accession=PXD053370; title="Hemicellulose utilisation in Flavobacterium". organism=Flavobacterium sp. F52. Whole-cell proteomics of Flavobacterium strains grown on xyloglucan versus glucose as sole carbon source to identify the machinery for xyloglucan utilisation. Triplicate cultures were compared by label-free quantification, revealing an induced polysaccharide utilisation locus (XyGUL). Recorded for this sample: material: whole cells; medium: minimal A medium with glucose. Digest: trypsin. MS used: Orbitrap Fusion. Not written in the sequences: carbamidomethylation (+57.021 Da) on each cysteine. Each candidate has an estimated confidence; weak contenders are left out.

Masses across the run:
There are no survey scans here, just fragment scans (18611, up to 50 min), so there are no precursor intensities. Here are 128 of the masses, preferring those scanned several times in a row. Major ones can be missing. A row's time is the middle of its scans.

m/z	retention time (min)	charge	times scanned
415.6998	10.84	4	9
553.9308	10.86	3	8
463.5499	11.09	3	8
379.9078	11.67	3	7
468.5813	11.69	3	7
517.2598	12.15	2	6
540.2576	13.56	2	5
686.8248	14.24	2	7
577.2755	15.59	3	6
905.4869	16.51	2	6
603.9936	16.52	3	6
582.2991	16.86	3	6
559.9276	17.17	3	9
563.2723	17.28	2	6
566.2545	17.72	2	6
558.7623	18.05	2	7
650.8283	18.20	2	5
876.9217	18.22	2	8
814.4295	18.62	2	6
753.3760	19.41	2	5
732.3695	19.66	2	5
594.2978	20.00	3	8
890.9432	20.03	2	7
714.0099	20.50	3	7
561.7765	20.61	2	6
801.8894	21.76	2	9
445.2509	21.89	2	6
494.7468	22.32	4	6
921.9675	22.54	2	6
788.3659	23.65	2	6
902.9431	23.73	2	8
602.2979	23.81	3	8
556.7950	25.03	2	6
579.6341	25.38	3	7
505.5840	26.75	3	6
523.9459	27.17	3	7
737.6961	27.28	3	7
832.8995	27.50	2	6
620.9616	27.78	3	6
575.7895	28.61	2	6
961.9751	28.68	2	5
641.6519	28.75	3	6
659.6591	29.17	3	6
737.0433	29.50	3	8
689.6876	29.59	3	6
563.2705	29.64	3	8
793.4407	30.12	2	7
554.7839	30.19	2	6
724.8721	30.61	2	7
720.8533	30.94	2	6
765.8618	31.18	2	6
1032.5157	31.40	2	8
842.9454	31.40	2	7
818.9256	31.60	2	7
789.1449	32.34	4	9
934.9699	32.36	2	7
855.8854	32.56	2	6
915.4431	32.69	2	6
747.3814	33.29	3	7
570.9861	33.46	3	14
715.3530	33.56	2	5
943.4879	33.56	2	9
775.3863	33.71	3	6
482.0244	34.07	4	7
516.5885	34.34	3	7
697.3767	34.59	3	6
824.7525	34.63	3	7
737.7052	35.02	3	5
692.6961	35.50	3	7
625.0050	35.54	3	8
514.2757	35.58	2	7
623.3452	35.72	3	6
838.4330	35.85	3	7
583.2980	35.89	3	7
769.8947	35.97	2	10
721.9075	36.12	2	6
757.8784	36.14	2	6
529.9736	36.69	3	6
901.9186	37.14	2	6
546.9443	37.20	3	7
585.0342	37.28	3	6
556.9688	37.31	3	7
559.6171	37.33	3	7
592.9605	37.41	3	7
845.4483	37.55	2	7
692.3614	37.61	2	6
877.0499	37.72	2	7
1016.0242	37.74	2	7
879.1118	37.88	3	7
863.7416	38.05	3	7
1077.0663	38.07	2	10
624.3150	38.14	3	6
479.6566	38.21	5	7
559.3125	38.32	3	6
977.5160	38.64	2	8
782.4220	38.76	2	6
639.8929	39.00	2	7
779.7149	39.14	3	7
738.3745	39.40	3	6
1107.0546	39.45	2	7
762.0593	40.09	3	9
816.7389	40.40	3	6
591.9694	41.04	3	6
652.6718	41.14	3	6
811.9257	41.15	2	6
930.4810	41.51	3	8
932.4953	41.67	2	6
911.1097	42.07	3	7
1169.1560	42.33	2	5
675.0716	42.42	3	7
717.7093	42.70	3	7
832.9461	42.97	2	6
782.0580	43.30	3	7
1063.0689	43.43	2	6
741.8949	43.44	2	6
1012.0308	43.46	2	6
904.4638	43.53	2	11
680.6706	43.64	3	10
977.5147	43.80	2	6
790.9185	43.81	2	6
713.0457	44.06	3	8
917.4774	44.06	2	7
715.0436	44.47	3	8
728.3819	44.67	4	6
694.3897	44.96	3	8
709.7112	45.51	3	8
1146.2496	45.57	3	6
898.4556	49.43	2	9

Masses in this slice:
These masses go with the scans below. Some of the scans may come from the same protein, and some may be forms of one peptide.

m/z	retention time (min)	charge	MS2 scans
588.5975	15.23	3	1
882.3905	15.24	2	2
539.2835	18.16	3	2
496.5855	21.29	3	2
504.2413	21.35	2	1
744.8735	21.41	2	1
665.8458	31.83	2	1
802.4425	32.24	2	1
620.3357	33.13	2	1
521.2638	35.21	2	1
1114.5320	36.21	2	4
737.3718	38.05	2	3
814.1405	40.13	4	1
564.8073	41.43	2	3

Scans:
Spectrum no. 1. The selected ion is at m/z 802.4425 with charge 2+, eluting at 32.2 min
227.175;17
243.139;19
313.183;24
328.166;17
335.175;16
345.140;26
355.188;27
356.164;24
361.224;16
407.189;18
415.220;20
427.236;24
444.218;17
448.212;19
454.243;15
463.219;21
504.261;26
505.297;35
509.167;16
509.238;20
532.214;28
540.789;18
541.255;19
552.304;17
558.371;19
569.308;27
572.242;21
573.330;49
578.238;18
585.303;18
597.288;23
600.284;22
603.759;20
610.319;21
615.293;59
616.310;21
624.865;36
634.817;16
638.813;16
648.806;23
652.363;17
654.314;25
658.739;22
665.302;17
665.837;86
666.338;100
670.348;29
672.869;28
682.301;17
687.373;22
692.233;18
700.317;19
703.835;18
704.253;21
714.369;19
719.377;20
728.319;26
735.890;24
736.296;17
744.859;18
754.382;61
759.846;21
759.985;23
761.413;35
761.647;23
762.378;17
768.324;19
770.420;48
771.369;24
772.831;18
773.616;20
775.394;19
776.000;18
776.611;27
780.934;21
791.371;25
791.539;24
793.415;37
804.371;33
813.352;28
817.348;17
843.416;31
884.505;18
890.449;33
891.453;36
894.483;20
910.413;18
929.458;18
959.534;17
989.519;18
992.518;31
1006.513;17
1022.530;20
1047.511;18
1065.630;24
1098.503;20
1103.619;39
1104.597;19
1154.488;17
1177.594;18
Peak labels: 754.382 (b7), 427.236 (b8(2+)), 540.789 (b10(2+)), 444.218 (b4)
Peptide candidates:
  RDATPNVVLNTLYK (good, 90%)

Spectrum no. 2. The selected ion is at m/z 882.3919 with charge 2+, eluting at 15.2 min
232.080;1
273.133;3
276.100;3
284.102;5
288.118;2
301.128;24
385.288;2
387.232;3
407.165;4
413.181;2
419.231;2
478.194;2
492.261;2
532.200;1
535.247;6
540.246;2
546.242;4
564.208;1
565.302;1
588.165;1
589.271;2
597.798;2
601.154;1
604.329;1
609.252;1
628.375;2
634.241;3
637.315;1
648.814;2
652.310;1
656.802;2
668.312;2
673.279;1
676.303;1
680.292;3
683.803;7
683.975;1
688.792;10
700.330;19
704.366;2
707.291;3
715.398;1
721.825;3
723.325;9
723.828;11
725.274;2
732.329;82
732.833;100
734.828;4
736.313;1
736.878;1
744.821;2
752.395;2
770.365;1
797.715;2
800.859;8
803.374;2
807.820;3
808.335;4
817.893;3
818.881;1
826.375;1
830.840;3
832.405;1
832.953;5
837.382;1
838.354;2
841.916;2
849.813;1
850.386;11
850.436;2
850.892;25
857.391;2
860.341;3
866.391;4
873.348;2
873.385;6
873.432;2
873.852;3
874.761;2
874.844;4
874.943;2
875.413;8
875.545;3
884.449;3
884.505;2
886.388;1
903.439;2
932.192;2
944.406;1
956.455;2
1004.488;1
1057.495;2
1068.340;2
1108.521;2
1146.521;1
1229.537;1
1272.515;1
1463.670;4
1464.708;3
Peak labels: 732.833 (y13(2+) M+1), 732.329 (y13(2+)), 301.128 (b2), 700.330 (y13-CH4SO(2+)), 723.828 (y13-NH3(2+)), 723.325 (y13-H2O(2+)), 800.859 (y14(2+)), 683.803 (y12(2+)), 535.247 (b4), 873.385 (p-H2O(2+)), 808.335 (b7), 407.165 (internal PHGD), 1463.670 (y13), 273.133 (a2), 707.291 (b6), 1057.495 (y9), 492.261 (y4), 1108.521 (y10-CH4SO), 589.271 (y5-H2O), 956.455 (y8), 1272.515 (b11), 1229.537 (y11), 770.365 (y6)
Peptide candidates:
  YHPHGDTSVYDAM[Oxidation]VR (firm, 99%)

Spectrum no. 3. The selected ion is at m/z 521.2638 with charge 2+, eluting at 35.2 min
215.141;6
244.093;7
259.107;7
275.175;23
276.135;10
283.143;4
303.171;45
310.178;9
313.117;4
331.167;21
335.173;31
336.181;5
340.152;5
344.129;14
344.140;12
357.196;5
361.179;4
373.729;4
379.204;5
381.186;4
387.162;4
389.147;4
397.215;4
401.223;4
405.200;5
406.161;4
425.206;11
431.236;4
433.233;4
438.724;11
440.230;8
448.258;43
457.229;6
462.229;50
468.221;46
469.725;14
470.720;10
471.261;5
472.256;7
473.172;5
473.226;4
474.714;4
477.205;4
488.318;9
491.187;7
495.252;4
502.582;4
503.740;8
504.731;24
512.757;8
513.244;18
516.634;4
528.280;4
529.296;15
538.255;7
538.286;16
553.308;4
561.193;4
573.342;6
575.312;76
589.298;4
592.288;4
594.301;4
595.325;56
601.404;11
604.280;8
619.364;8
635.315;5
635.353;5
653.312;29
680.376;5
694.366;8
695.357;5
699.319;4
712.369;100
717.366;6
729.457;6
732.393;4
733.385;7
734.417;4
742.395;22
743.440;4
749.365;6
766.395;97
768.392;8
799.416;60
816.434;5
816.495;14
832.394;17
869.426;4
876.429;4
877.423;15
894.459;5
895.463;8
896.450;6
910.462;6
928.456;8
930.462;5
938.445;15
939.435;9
Peak labels: 766.395 (y6), 653.312 (y5), 538.286 (y4), 877.423 (b7-H2O), 438.724 (y7-H2O(2+)), 425.206 (y3), 276.135 (b2), 310.178 (y2), 512.757 (p-NH3(2+)), 259.107 (b2-NH3), 749.365 (y6-NH3), 894.459 (y7), 635.315 (y5-H2O), 876.429 (y7-H2O)
Peptide candidates:
  FQLDLDYK (firm, 99%)

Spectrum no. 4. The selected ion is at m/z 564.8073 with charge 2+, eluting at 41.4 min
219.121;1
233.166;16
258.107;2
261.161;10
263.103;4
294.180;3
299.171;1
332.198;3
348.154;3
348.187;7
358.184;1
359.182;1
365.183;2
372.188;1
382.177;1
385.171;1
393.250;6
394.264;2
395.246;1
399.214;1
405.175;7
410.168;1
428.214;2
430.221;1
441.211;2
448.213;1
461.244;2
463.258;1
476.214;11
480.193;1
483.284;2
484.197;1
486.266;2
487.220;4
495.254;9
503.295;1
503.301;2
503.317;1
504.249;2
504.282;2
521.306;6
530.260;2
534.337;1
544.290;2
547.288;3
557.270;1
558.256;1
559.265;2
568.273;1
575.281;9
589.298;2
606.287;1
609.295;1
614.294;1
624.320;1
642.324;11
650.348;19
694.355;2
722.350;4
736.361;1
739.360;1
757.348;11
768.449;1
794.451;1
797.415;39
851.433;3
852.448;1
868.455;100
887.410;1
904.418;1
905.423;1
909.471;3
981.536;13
Peak labels: 868.455 (y7), 797.415 (y6), 650.348 (y5), 233.166 (a2), 981.536 (y8), 476.214 (internal AFEQ), 261.161 (b2), 405.175 (internal FEQ), 521.306 (y4), 393.250 (y3), 348.154 (internal AFE), 851.433 (y7-NH3), 332.198 (b3), 294.180 (y2), 504.282 (y4-NH3), 258.107 (internal EQ), 736.361 (b6), 503.295 (y4-H2O), 399.214 (y6(2+))
Peptide candidates:
  FLAFEQVFK (firm, 99%)

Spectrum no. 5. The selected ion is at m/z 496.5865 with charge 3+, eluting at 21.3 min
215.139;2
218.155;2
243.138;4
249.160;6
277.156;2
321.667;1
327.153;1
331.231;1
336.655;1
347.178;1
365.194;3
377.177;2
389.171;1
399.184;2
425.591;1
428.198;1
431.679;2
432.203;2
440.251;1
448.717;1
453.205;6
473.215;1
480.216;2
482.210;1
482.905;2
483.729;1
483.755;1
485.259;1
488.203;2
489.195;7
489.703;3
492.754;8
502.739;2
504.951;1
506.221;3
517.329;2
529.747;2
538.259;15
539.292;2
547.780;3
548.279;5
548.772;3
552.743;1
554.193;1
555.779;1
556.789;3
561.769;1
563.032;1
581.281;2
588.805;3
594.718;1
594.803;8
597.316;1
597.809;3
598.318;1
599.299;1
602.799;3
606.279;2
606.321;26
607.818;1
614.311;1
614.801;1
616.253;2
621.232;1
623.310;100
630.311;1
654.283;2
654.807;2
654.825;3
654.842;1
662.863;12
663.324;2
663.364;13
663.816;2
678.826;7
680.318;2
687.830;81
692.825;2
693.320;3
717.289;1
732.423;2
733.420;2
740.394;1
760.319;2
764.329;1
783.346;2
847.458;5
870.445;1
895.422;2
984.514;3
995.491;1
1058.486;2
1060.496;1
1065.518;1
Peak labels: 623.310 (y11(2+)), 687.830 (y12(2+)), 538.259 (y9(2+)), 594.803 (y10(2+)), 489.195 (y4-NH3), 678.826 (y12-H2O(2+)), 243.138 (b2), 506.221 (y4), 547.780 (b10-NH3(2+)), 377.177 (y3), 502.739 (y8(2+)), 215.139 (a2), 1058.486 (y9-NH3), 529.747 (y9-NH3(2+)), 488.203 (y4-H2O), 760.319 (y6-NH3), 614.311 (y11-H2O(2+)), 614.801 (y11-NH3(2+)), 389.171 (y6(2+)), 598.318 (b6)
Peptide candidates:
  IEGIANIRDESDR (firm, 99%)

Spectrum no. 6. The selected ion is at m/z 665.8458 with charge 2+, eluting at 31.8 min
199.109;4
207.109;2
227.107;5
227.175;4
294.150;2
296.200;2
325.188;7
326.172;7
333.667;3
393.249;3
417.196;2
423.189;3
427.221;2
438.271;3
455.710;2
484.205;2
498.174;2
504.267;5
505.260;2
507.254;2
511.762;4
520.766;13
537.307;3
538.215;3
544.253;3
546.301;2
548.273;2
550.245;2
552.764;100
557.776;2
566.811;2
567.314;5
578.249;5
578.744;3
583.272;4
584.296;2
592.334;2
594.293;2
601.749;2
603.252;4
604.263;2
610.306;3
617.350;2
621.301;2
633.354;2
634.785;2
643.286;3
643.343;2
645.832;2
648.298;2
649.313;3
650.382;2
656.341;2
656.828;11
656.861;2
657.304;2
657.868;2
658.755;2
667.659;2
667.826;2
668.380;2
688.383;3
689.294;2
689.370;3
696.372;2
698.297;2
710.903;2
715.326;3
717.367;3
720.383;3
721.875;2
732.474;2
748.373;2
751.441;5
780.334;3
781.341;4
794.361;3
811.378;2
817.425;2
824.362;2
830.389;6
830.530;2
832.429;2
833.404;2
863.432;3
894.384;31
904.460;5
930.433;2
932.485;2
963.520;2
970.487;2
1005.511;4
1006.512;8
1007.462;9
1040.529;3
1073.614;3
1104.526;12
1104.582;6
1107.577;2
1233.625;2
Peak labels: 552.764 (y9(2+)), 894.384 (y7), 520.766 (y9-CH4SO(2+)), 1104.526 (y9), 1007.462 (y8), 325.188 (internal PIN), 830.389 (y7-CH4SO), 567.314 (internal PINIE), 227.175 (b2), 780.334 (y6), 438.271 (internal IPIN), 538.215 (y4), 1040.529 (y9-CH4SO), 423.189 (y3), 544.253 (y9-NH3(2+)), 294.150 (y2)
Peptide candidates:
  LIPINIEDEM[Oxidation]K (firm, 99%)

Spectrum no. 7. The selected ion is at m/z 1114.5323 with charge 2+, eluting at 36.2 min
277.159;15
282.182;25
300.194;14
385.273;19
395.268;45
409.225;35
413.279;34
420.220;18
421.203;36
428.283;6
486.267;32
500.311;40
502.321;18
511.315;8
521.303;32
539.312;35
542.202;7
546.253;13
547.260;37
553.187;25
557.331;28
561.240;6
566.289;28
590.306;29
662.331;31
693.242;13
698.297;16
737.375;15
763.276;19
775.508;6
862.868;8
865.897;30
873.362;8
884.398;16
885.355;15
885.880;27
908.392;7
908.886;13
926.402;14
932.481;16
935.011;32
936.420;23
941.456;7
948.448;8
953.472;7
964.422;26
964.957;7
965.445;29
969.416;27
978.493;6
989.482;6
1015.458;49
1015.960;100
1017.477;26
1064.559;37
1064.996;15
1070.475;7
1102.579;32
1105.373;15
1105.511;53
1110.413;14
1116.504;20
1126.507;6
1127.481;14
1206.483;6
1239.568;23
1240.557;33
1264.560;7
Peak labels: 1015.960 (y19(2+) M+1), 1105.511 (p-H2O(2+)), 1015.458 (y19(2+)), 395.268 (b4-H2O), 500.311 (b5), 539.312 (b6-H2O), 413.279 (b4), 1102.579 (b11), 590.306 (y6), 557.331 (b6), 282.182 (b3-H2O), 1239.568 (y11), 1064.996 (y20(2+)), 300.194 (b3), 546.253 (internal PDGYI), 908.886 (y17(2+) M+1), 908.392 (y17(2+)), 964.957 (y18(2+)), 989.482 (b10), 1126.507 (y10)
Peptide candidates:
  VVTISGPDGYIYDEEGISGEK (tentative, 45%)
  VVTLSGPDGYIYDEEGISGEK (tentative, 45%)

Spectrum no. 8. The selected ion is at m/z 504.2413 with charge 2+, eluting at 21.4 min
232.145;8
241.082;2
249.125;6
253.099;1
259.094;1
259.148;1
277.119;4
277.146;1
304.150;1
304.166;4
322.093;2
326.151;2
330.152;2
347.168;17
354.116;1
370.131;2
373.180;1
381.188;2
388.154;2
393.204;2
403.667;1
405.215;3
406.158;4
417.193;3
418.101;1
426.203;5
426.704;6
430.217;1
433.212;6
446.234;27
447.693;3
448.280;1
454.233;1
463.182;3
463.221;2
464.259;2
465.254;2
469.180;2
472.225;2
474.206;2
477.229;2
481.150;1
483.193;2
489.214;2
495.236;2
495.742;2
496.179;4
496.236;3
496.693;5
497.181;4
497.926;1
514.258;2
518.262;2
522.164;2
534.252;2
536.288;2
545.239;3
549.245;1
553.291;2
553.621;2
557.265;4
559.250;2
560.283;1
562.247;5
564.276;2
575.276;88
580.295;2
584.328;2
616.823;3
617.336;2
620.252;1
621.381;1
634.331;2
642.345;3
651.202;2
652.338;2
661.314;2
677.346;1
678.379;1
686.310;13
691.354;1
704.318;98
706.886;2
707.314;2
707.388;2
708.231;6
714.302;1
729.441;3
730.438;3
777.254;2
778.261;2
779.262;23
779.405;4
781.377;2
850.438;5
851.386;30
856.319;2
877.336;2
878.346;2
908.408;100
Peak labels: 908.408 (y8), 704.318 (y6), 575.276 (y5), 851.386 (y7), 446.234 (y4), 347.168 (y3), 686.310 (y6-H2O), 232.145 (y2), 433.212 (b4), 562.247 (b5), 426.203 (y7(2+)), 406.158 (internal FEE), 277.119 (internal FE), 557.265 (y5-H2O), 304.166 (b3), 463.182 (internal GFEE), 405.215 (a4), 417.193 (y7-H2O(2+)), 241.082 (internal EE-H2O), 534.252 (a5), 661.314 (b6), 495.236 (p-H2O(2+)), 259.094 (internal EE)
Peptide candidates:
  VGFEEVDGR (firm, 99%)

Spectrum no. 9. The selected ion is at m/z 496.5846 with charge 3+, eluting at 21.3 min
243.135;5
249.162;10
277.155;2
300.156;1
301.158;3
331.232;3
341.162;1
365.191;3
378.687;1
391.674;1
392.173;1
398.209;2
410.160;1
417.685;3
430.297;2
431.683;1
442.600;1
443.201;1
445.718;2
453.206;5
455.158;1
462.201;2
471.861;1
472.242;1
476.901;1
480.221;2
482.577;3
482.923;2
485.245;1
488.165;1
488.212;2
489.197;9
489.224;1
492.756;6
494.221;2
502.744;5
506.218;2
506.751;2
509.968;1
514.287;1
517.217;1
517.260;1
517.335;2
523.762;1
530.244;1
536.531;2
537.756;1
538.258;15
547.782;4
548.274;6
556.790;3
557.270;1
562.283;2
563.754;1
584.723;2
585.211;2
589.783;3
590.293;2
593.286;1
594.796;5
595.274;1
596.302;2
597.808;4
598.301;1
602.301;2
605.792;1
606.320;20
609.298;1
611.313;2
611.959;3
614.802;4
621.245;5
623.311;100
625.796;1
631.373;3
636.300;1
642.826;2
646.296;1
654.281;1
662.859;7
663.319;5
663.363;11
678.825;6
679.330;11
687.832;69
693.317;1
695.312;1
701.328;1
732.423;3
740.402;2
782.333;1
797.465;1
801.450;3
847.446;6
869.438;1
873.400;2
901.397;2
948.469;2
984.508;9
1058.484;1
Same precursor as scan 5 and at about the same time. The peaks in common include scan 5's b2, y4, y8(2+), y9(2+), y10(2+), y11(2+) and y12(2+).
Peak labels: 623.311 (y11(2+)), 687.832 (y12(2+)), 538.258 (y9(2+)), 679.330 (y12-H2O(2+) M+1), 489.197 (y4-NH3), 678.825 (y12-H2O(2+)), 243.135 (b2), 502.744 (y8(2+)), 594.796 (y10(2+)), 621.245 (y5), 614.802 (y11-NH3(2+)), 547.782 (b10-NH3(2+)), 506.218 (y4), 494.221 (y8-NH3(2+)), 873.400 (y7-NH3), 488.212 (y4-H2O), 445.718 (y7(2+)), 1058.484 (y9-NH3), 300.156 (b3)
Peptide candidates:
  IEGIANIRDESDR (firm, 99%)

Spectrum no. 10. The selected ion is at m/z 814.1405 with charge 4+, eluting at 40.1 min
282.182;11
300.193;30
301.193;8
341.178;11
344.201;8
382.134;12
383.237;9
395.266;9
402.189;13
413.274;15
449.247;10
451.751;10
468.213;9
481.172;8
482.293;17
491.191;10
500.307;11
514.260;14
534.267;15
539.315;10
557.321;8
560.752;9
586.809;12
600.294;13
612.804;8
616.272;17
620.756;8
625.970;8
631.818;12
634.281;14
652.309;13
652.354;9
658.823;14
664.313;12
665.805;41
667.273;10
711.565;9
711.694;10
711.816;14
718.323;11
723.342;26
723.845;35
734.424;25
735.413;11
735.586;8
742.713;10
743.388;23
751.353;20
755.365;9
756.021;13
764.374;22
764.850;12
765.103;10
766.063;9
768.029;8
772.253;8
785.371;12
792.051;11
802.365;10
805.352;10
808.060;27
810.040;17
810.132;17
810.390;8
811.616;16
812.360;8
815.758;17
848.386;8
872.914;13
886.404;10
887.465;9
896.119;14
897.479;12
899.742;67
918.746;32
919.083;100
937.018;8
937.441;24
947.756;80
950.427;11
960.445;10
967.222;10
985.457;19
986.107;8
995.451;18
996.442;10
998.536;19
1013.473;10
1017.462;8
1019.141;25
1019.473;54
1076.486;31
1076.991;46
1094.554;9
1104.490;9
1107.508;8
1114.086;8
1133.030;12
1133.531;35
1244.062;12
Peak labels: 919.083 (y24(3+) M+1), 947.756 (y25(3+)), 899.742 (y23(3+)), 1019.473 (y27(3+) M+1), 1076.991 (y18(2+) M+1), 723.845 (y12(2+) M+1), 918.746 (y24(3+)), 1076.486 (y18(2+)), 300.193 (b3), 723.342 (y12(2+)), 1019.141 (y27(3+)), 937.441 (y16(2+)), 985.457 (y26(3+)), 810.040 (y20(3+)), 482.293 (b5-H2O), 413.274 (b4), 872.914 (y15(2+)), 1133.030 (y19(2+)), 586.809 (y9(2+)), 500.307 (b5), 282.182 (b3-H2O), 539.315 (b6-H2O), 395.266 (b4-H2O), 557.321 (b6)
Peptide candidates:
  VVTISGPDGYIYDEEGISGEKIDHMLEMR (tentative, 45%)
  VVTLSGPDGYIYDEEGISGEKIDHMLEMR (tentative, 45%)

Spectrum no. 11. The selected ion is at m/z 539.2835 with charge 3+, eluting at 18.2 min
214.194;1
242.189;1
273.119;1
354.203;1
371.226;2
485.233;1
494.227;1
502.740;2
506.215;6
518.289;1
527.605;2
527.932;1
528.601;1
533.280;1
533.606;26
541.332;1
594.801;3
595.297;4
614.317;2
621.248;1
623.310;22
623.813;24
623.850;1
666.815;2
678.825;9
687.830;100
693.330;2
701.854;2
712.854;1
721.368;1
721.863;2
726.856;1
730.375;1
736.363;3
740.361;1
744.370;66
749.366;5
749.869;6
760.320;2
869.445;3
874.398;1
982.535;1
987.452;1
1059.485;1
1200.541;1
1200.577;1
Compared with scan 5, the neutral mass is about 128.09 Da heavier. Recurring here: that scan's y4, y8(2+), y10(2+), y11(2+) and y12(2+). Shifted by that mass: scan 5's b2 to 371.226 (b3 here).
Peak labels: 687.830 (y12(2+)), 744.370 (y13(2+)), 533.606 (p-NH3(3+)), 623.813 (y11(2+) M+1), 623.310 (y11(2+)), 678.825 (y12-H2O(2+)), 506.215 (y4), 594.801 (y10(2+)), 760.320 (y6-NH3), 502.740 (y8(2+)), 371.226 (b3), 621.248 (y5), 494.227 (y8-NH3(2+)), 533.280 (p-H2O(3+)), 712.854 (b13-NH3(2+)), 541.332 (b5), 987.452 (y8-NH3), 721.368 (b13(2+)), 242.189 (b2), 273.119 (y2-NH3), 354.203 (b3-NH3), 214.194 (a2)
Peptide candidates:
  KIEGIANIRDESDR (firm, 99%)

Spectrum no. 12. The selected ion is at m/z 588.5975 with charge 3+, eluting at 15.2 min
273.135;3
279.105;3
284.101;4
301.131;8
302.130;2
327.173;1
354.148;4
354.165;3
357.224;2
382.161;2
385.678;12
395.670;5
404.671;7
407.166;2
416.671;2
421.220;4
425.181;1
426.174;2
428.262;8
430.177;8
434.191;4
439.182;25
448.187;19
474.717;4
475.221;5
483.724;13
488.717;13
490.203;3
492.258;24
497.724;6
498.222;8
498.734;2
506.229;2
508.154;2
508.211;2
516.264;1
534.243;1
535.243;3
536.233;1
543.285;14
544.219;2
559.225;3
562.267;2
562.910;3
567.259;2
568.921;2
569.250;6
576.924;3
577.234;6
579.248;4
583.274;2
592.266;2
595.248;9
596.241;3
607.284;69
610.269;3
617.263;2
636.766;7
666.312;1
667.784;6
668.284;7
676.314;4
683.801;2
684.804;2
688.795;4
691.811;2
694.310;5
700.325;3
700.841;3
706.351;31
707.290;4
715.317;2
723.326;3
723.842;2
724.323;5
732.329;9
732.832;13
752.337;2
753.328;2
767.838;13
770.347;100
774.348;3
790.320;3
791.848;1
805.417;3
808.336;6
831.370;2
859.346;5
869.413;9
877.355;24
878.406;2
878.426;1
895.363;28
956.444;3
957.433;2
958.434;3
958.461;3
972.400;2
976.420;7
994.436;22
Same neutral mass as scan 2, in a different charge state and at about the same time. Shared peaks include that scan's b4, b6, b7, y4, y6, y8, y12(2+) and y13(2+).
Peak labels: 770.347 (y6), 607.284 (y5), 706.351 (y6-CH4SO), 895.363 (b8), 439.182 (b8-H2O(2+)), 877.355 (b8-H2O), 492.258 (y4), 994.436 (b9), 448.187 (b8(2+)), 543.285 (y5-CH4SO), 732.832 (y13(2+) M+1), 488.717 (b9-H2O(2+)), 385.678 (y6(2+)), 732.329 (y13(2+)), 869.413 (y7), 595.248 (internal PHGDTS), 428.262 (y4-CH4SO), 301.131 (b2), 404.671 (b7(2+)), 636.766 (b11(2+)), 976.420 (b9-H2O), 497.724 (b9(2+)), 808.336 (b7), 395.670 (b7-H2O(2+)), 579.248 (b10(2+)), 707.290 (b6), 354.148 (b6(2+)), 421.220 (y3), 805.417 (y7-CH4SO), 273.135 (a2), 956.444 (y8), 790.320 (b7-H2O), 723.326 (y13-H2O(2+)), 535.243 (b4), 357.224 (y3-CH4SO), 752.337 (y6-H2O), 407.166 (internal PHGD), 683.801 (y12(2+)), 592.266 (b5), 508.211 (internal PHGDT), 753.328 (y6-NH3), 534.243 (y14(3+)), 791.848 (y14-H2O(2+))
Peptide candidates:
  YHPHGDTSVYDAM[Oxidation]VR (firm, 99%)

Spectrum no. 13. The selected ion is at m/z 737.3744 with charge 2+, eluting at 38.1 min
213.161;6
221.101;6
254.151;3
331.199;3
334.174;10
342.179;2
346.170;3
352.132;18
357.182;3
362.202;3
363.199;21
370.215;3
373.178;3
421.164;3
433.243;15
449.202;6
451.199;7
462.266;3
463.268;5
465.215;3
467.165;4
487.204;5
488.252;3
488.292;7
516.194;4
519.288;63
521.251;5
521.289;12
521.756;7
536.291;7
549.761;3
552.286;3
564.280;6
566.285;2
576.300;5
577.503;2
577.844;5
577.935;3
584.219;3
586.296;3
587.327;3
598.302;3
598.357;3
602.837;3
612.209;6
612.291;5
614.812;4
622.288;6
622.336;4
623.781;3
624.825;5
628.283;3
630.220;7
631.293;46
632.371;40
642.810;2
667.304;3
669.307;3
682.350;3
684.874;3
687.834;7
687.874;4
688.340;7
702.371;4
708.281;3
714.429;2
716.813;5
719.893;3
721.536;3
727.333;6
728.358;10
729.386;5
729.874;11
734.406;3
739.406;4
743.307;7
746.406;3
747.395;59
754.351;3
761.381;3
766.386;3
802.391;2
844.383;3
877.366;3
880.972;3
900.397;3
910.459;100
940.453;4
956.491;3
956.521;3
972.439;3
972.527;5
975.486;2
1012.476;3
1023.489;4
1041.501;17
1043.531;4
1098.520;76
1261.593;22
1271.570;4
Peak labels: 910.459 (y8), 1098.520 (y10), 519.288 (y5), 747.395 (y7), 631.293 (y11(2+)), 632.371 (y6), 1261.593 (y11), 363.199 (y3), 352.132 (internal YGM), 1041.501 (y9), 433.243 (b4), 334.174 (internal LYG), 728.358 (p-H2O(2+)), 536.291 (a5), 688.340 (y12(2+) M+1), 687.834 (y12(2+)), 564.280 (b5), 213.161 (b2), 449.202 (internal YDLG), 622.288 (y11-H2O(2+)), 729.386 (y7-H2O), 521.251 (y9(2+)), 1023.489 (y9-H2O), 549.761 (y10(2+)), 1012.476 (b9), 462.266 (y4), 346.170 (y3-NH3), 465.215 (internal LYGM)
Peptide candidates:
  VLYGMYDLGVTSR (firm, 99%)

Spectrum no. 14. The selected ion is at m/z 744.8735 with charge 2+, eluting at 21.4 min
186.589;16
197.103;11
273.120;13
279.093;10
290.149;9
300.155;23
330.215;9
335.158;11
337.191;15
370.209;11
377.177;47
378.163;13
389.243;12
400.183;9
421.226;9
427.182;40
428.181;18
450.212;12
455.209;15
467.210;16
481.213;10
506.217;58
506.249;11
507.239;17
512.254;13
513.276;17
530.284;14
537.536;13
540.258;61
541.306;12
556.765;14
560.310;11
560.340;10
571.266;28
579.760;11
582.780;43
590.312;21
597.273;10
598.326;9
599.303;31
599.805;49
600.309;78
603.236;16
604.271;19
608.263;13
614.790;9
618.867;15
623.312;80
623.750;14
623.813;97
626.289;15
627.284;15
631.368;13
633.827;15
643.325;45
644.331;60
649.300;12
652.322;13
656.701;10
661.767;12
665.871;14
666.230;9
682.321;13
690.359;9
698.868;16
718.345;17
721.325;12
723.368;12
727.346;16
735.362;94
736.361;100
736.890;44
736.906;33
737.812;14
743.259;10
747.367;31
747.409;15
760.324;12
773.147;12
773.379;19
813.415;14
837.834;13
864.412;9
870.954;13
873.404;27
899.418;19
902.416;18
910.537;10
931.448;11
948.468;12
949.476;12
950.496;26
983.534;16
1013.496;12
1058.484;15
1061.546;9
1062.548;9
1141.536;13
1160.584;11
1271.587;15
Peak labels: 623.813 (y11(2+) M+1), 623.312 (y11(2+)), 600.309 (b11(2+) M+1), 506.217 (y4), 599.805 (b11(2+)), 377.177 (y3), 873.404 (y7-NH3), 300.155 (b3), 603.236 (y5-H2O), 1058.484 (y9-NH3), 273.120 (y2-NH3), 760.324 (y6-NH3), 290.149 (y2)
Peptide candidates:
  IEGIANIRDESDR via the M+1 peak (firm, 99%)

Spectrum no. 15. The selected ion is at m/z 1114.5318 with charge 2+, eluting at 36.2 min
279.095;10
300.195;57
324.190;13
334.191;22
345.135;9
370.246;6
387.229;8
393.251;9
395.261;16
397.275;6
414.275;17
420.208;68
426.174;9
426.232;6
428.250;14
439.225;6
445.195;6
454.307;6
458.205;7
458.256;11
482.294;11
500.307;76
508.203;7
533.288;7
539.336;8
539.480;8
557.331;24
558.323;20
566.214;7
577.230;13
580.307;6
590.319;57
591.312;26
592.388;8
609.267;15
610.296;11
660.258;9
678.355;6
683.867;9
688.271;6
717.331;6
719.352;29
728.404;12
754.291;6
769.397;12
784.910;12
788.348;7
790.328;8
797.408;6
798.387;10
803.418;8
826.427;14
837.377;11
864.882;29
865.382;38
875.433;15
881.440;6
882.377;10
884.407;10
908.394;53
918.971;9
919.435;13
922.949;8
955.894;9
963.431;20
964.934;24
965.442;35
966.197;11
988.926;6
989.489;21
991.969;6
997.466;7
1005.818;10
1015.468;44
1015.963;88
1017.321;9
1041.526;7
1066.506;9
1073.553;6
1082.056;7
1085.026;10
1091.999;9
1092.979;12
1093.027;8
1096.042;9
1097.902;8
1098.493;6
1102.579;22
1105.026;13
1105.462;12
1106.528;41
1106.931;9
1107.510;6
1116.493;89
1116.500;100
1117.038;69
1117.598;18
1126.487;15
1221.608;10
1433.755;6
Peak labels: 1015.963 (y19(2+) M+1), 500.307 (b5), 420.208 (y4), 590.319 (y6), 300.195 (b3), 908.394 (y17(2+)), 1015.468 (y19(2+)), 865.382 (y16(2+) M+1), 965.442 (y18(2+) M+1), 864.882 (y16(2+)), 719.352 (y7), 557.331 (b6), 964.934 (y18(2+)), 1102.579 (b11), 989.489 (b10), 963.431 (y9), 395.261 (b4-H2O), 1126.487 (y10), 826.427 (b9), 769.397 (b8), 482.294 (b5-H2O), 533.288 (y5)
Peptide candidates:
  VVTISGPDGYIYDEEGISGEK (tentative, 50%)
  VVTLSGPDGYIYDEEGISGEK (tentative, 50%)

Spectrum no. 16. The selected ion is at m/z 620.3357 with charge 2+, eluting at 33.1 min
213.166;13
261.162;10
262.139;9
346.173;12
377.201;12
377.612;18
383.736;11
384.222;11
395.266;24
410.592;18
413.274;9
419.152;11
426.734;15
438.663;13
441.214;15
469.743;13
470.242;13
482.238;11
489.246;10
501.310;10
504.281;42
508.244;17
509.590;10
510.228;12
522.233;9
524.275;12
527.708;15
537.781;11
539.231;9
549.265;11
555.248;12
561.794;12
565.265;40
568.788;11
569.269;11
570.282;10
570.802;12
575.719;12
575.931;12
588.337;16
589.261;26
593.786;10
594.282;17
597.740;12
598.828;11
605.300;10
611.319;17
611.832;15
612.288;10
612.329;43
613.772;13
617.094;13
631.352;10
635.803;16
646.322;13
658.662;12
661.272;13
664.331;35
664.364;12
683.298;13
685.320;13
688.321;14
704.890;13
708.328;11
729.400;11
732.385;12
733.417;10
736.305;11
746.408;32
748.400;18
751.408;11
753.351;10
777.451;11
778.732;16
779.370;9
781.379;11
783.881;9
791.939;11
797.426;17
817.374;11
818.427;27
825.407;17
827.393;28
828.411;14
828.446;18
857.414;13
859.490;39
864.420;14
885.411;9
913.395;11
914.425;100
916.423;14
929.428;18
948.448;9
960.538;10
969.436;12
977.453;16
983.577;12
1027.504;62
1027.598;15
Peak labels: 914.425 (y8), 1027.504 (y9), 565.265 (y5), 664.331 (y6), 827.393 (y7), 395.266 (b4-H2O), 508.244 (y4), 646.322 (y6-H2O), 377.201 (y3), 413.274 (b4)
Peptide candidates:
  LVISYVGMETK (firm, 99%)

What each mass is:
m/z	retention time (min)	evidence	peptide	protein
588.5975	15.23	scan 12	YHPHGDTSVYDAM[Oxidation]VR	DNA gyrase subunit A (A0AAC9GGJ5)
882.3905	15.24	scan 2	YHPHGDTSVYDAM[Oxidation]VR	DNA gyrase subunit A (A0AAC9GGJ5)
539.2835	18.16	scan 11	KIEGIANIRDESDR	DNA gyrase subunit A (A0AAC9GGJ5)
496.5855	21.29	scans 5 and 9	IEGIANIRDESDR	DNA gyrase subunit A (A0AAC9GGJ5)
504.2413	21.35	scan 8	VGFEEVDGR	DNA gyrase subunit A (A0AAC9GGJ5)
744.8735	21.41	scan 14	IEGIANIRDESDR via the M+1 peak	DNA gyrase subunit A (A0AAC9GGJ5)
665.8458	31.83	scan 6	LIPINIEDEM[Oxidation]K	DNA gyrase subunit A (A0AAC9GGJ5)
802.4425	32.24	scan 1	RDATPNVVLNTLYK	DNA gyrase subunit A (A0AAC9GGJ5)
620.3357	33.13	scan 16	LVISYVGMETK	TonB-dependent receptor, plug (A0A444VYC0)
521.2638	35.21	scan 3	FQLDLDYK	TonB-dependent receptor, plug (A0A444VYC0)
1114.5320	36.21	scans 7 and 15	VVTISGPDGYIYDEEGISGEK (I or L uncertain)	Glutamate dehydrogenase (A0A444W0T0)
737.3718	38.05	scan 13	VLYGMYDLGVTSR	DNA gyrase subunit A (A0AAC9GGJ5)
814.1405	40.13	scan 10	VVTISGPDGYIYDEEGISGEKIDHMLEMR (I or L uncertain)	Glutamate dehydrogenase (A0A444W0T0)
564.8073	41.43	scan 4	FLAFEQVFK	Glutamate dehydrogenase (A0A444W0T0)

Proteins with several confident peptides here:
- Scans 1, 2, 5, 6, 8, 9, 11, 12, 13 and 14: 7 peptides of DNA gyrase subunit A (gyrA_1, A0AAC9GGJ5, Flavobacterium anhuiense). These scans cover residues 7-17, 47-59, 76-90, 245-253, 282-295 and 306-319 of its 884 residues.
- Scans 3 and 16: 2 peptides of TonB-dependent receptor, plug (NU08_2201, A0A444VYC0, Flavobacterium anhuiense). These scans cover residues 189-199 and 617-624 of its 1241 residues.
- Scans 4, 7, 10 and 15: 3 peptides of Glutamate dehydrogenase (NU08_1692, A0A444W0T0, Flavobacterium anhuiense). These scans cover residues 106-114 and 256-284 of its 447 residues.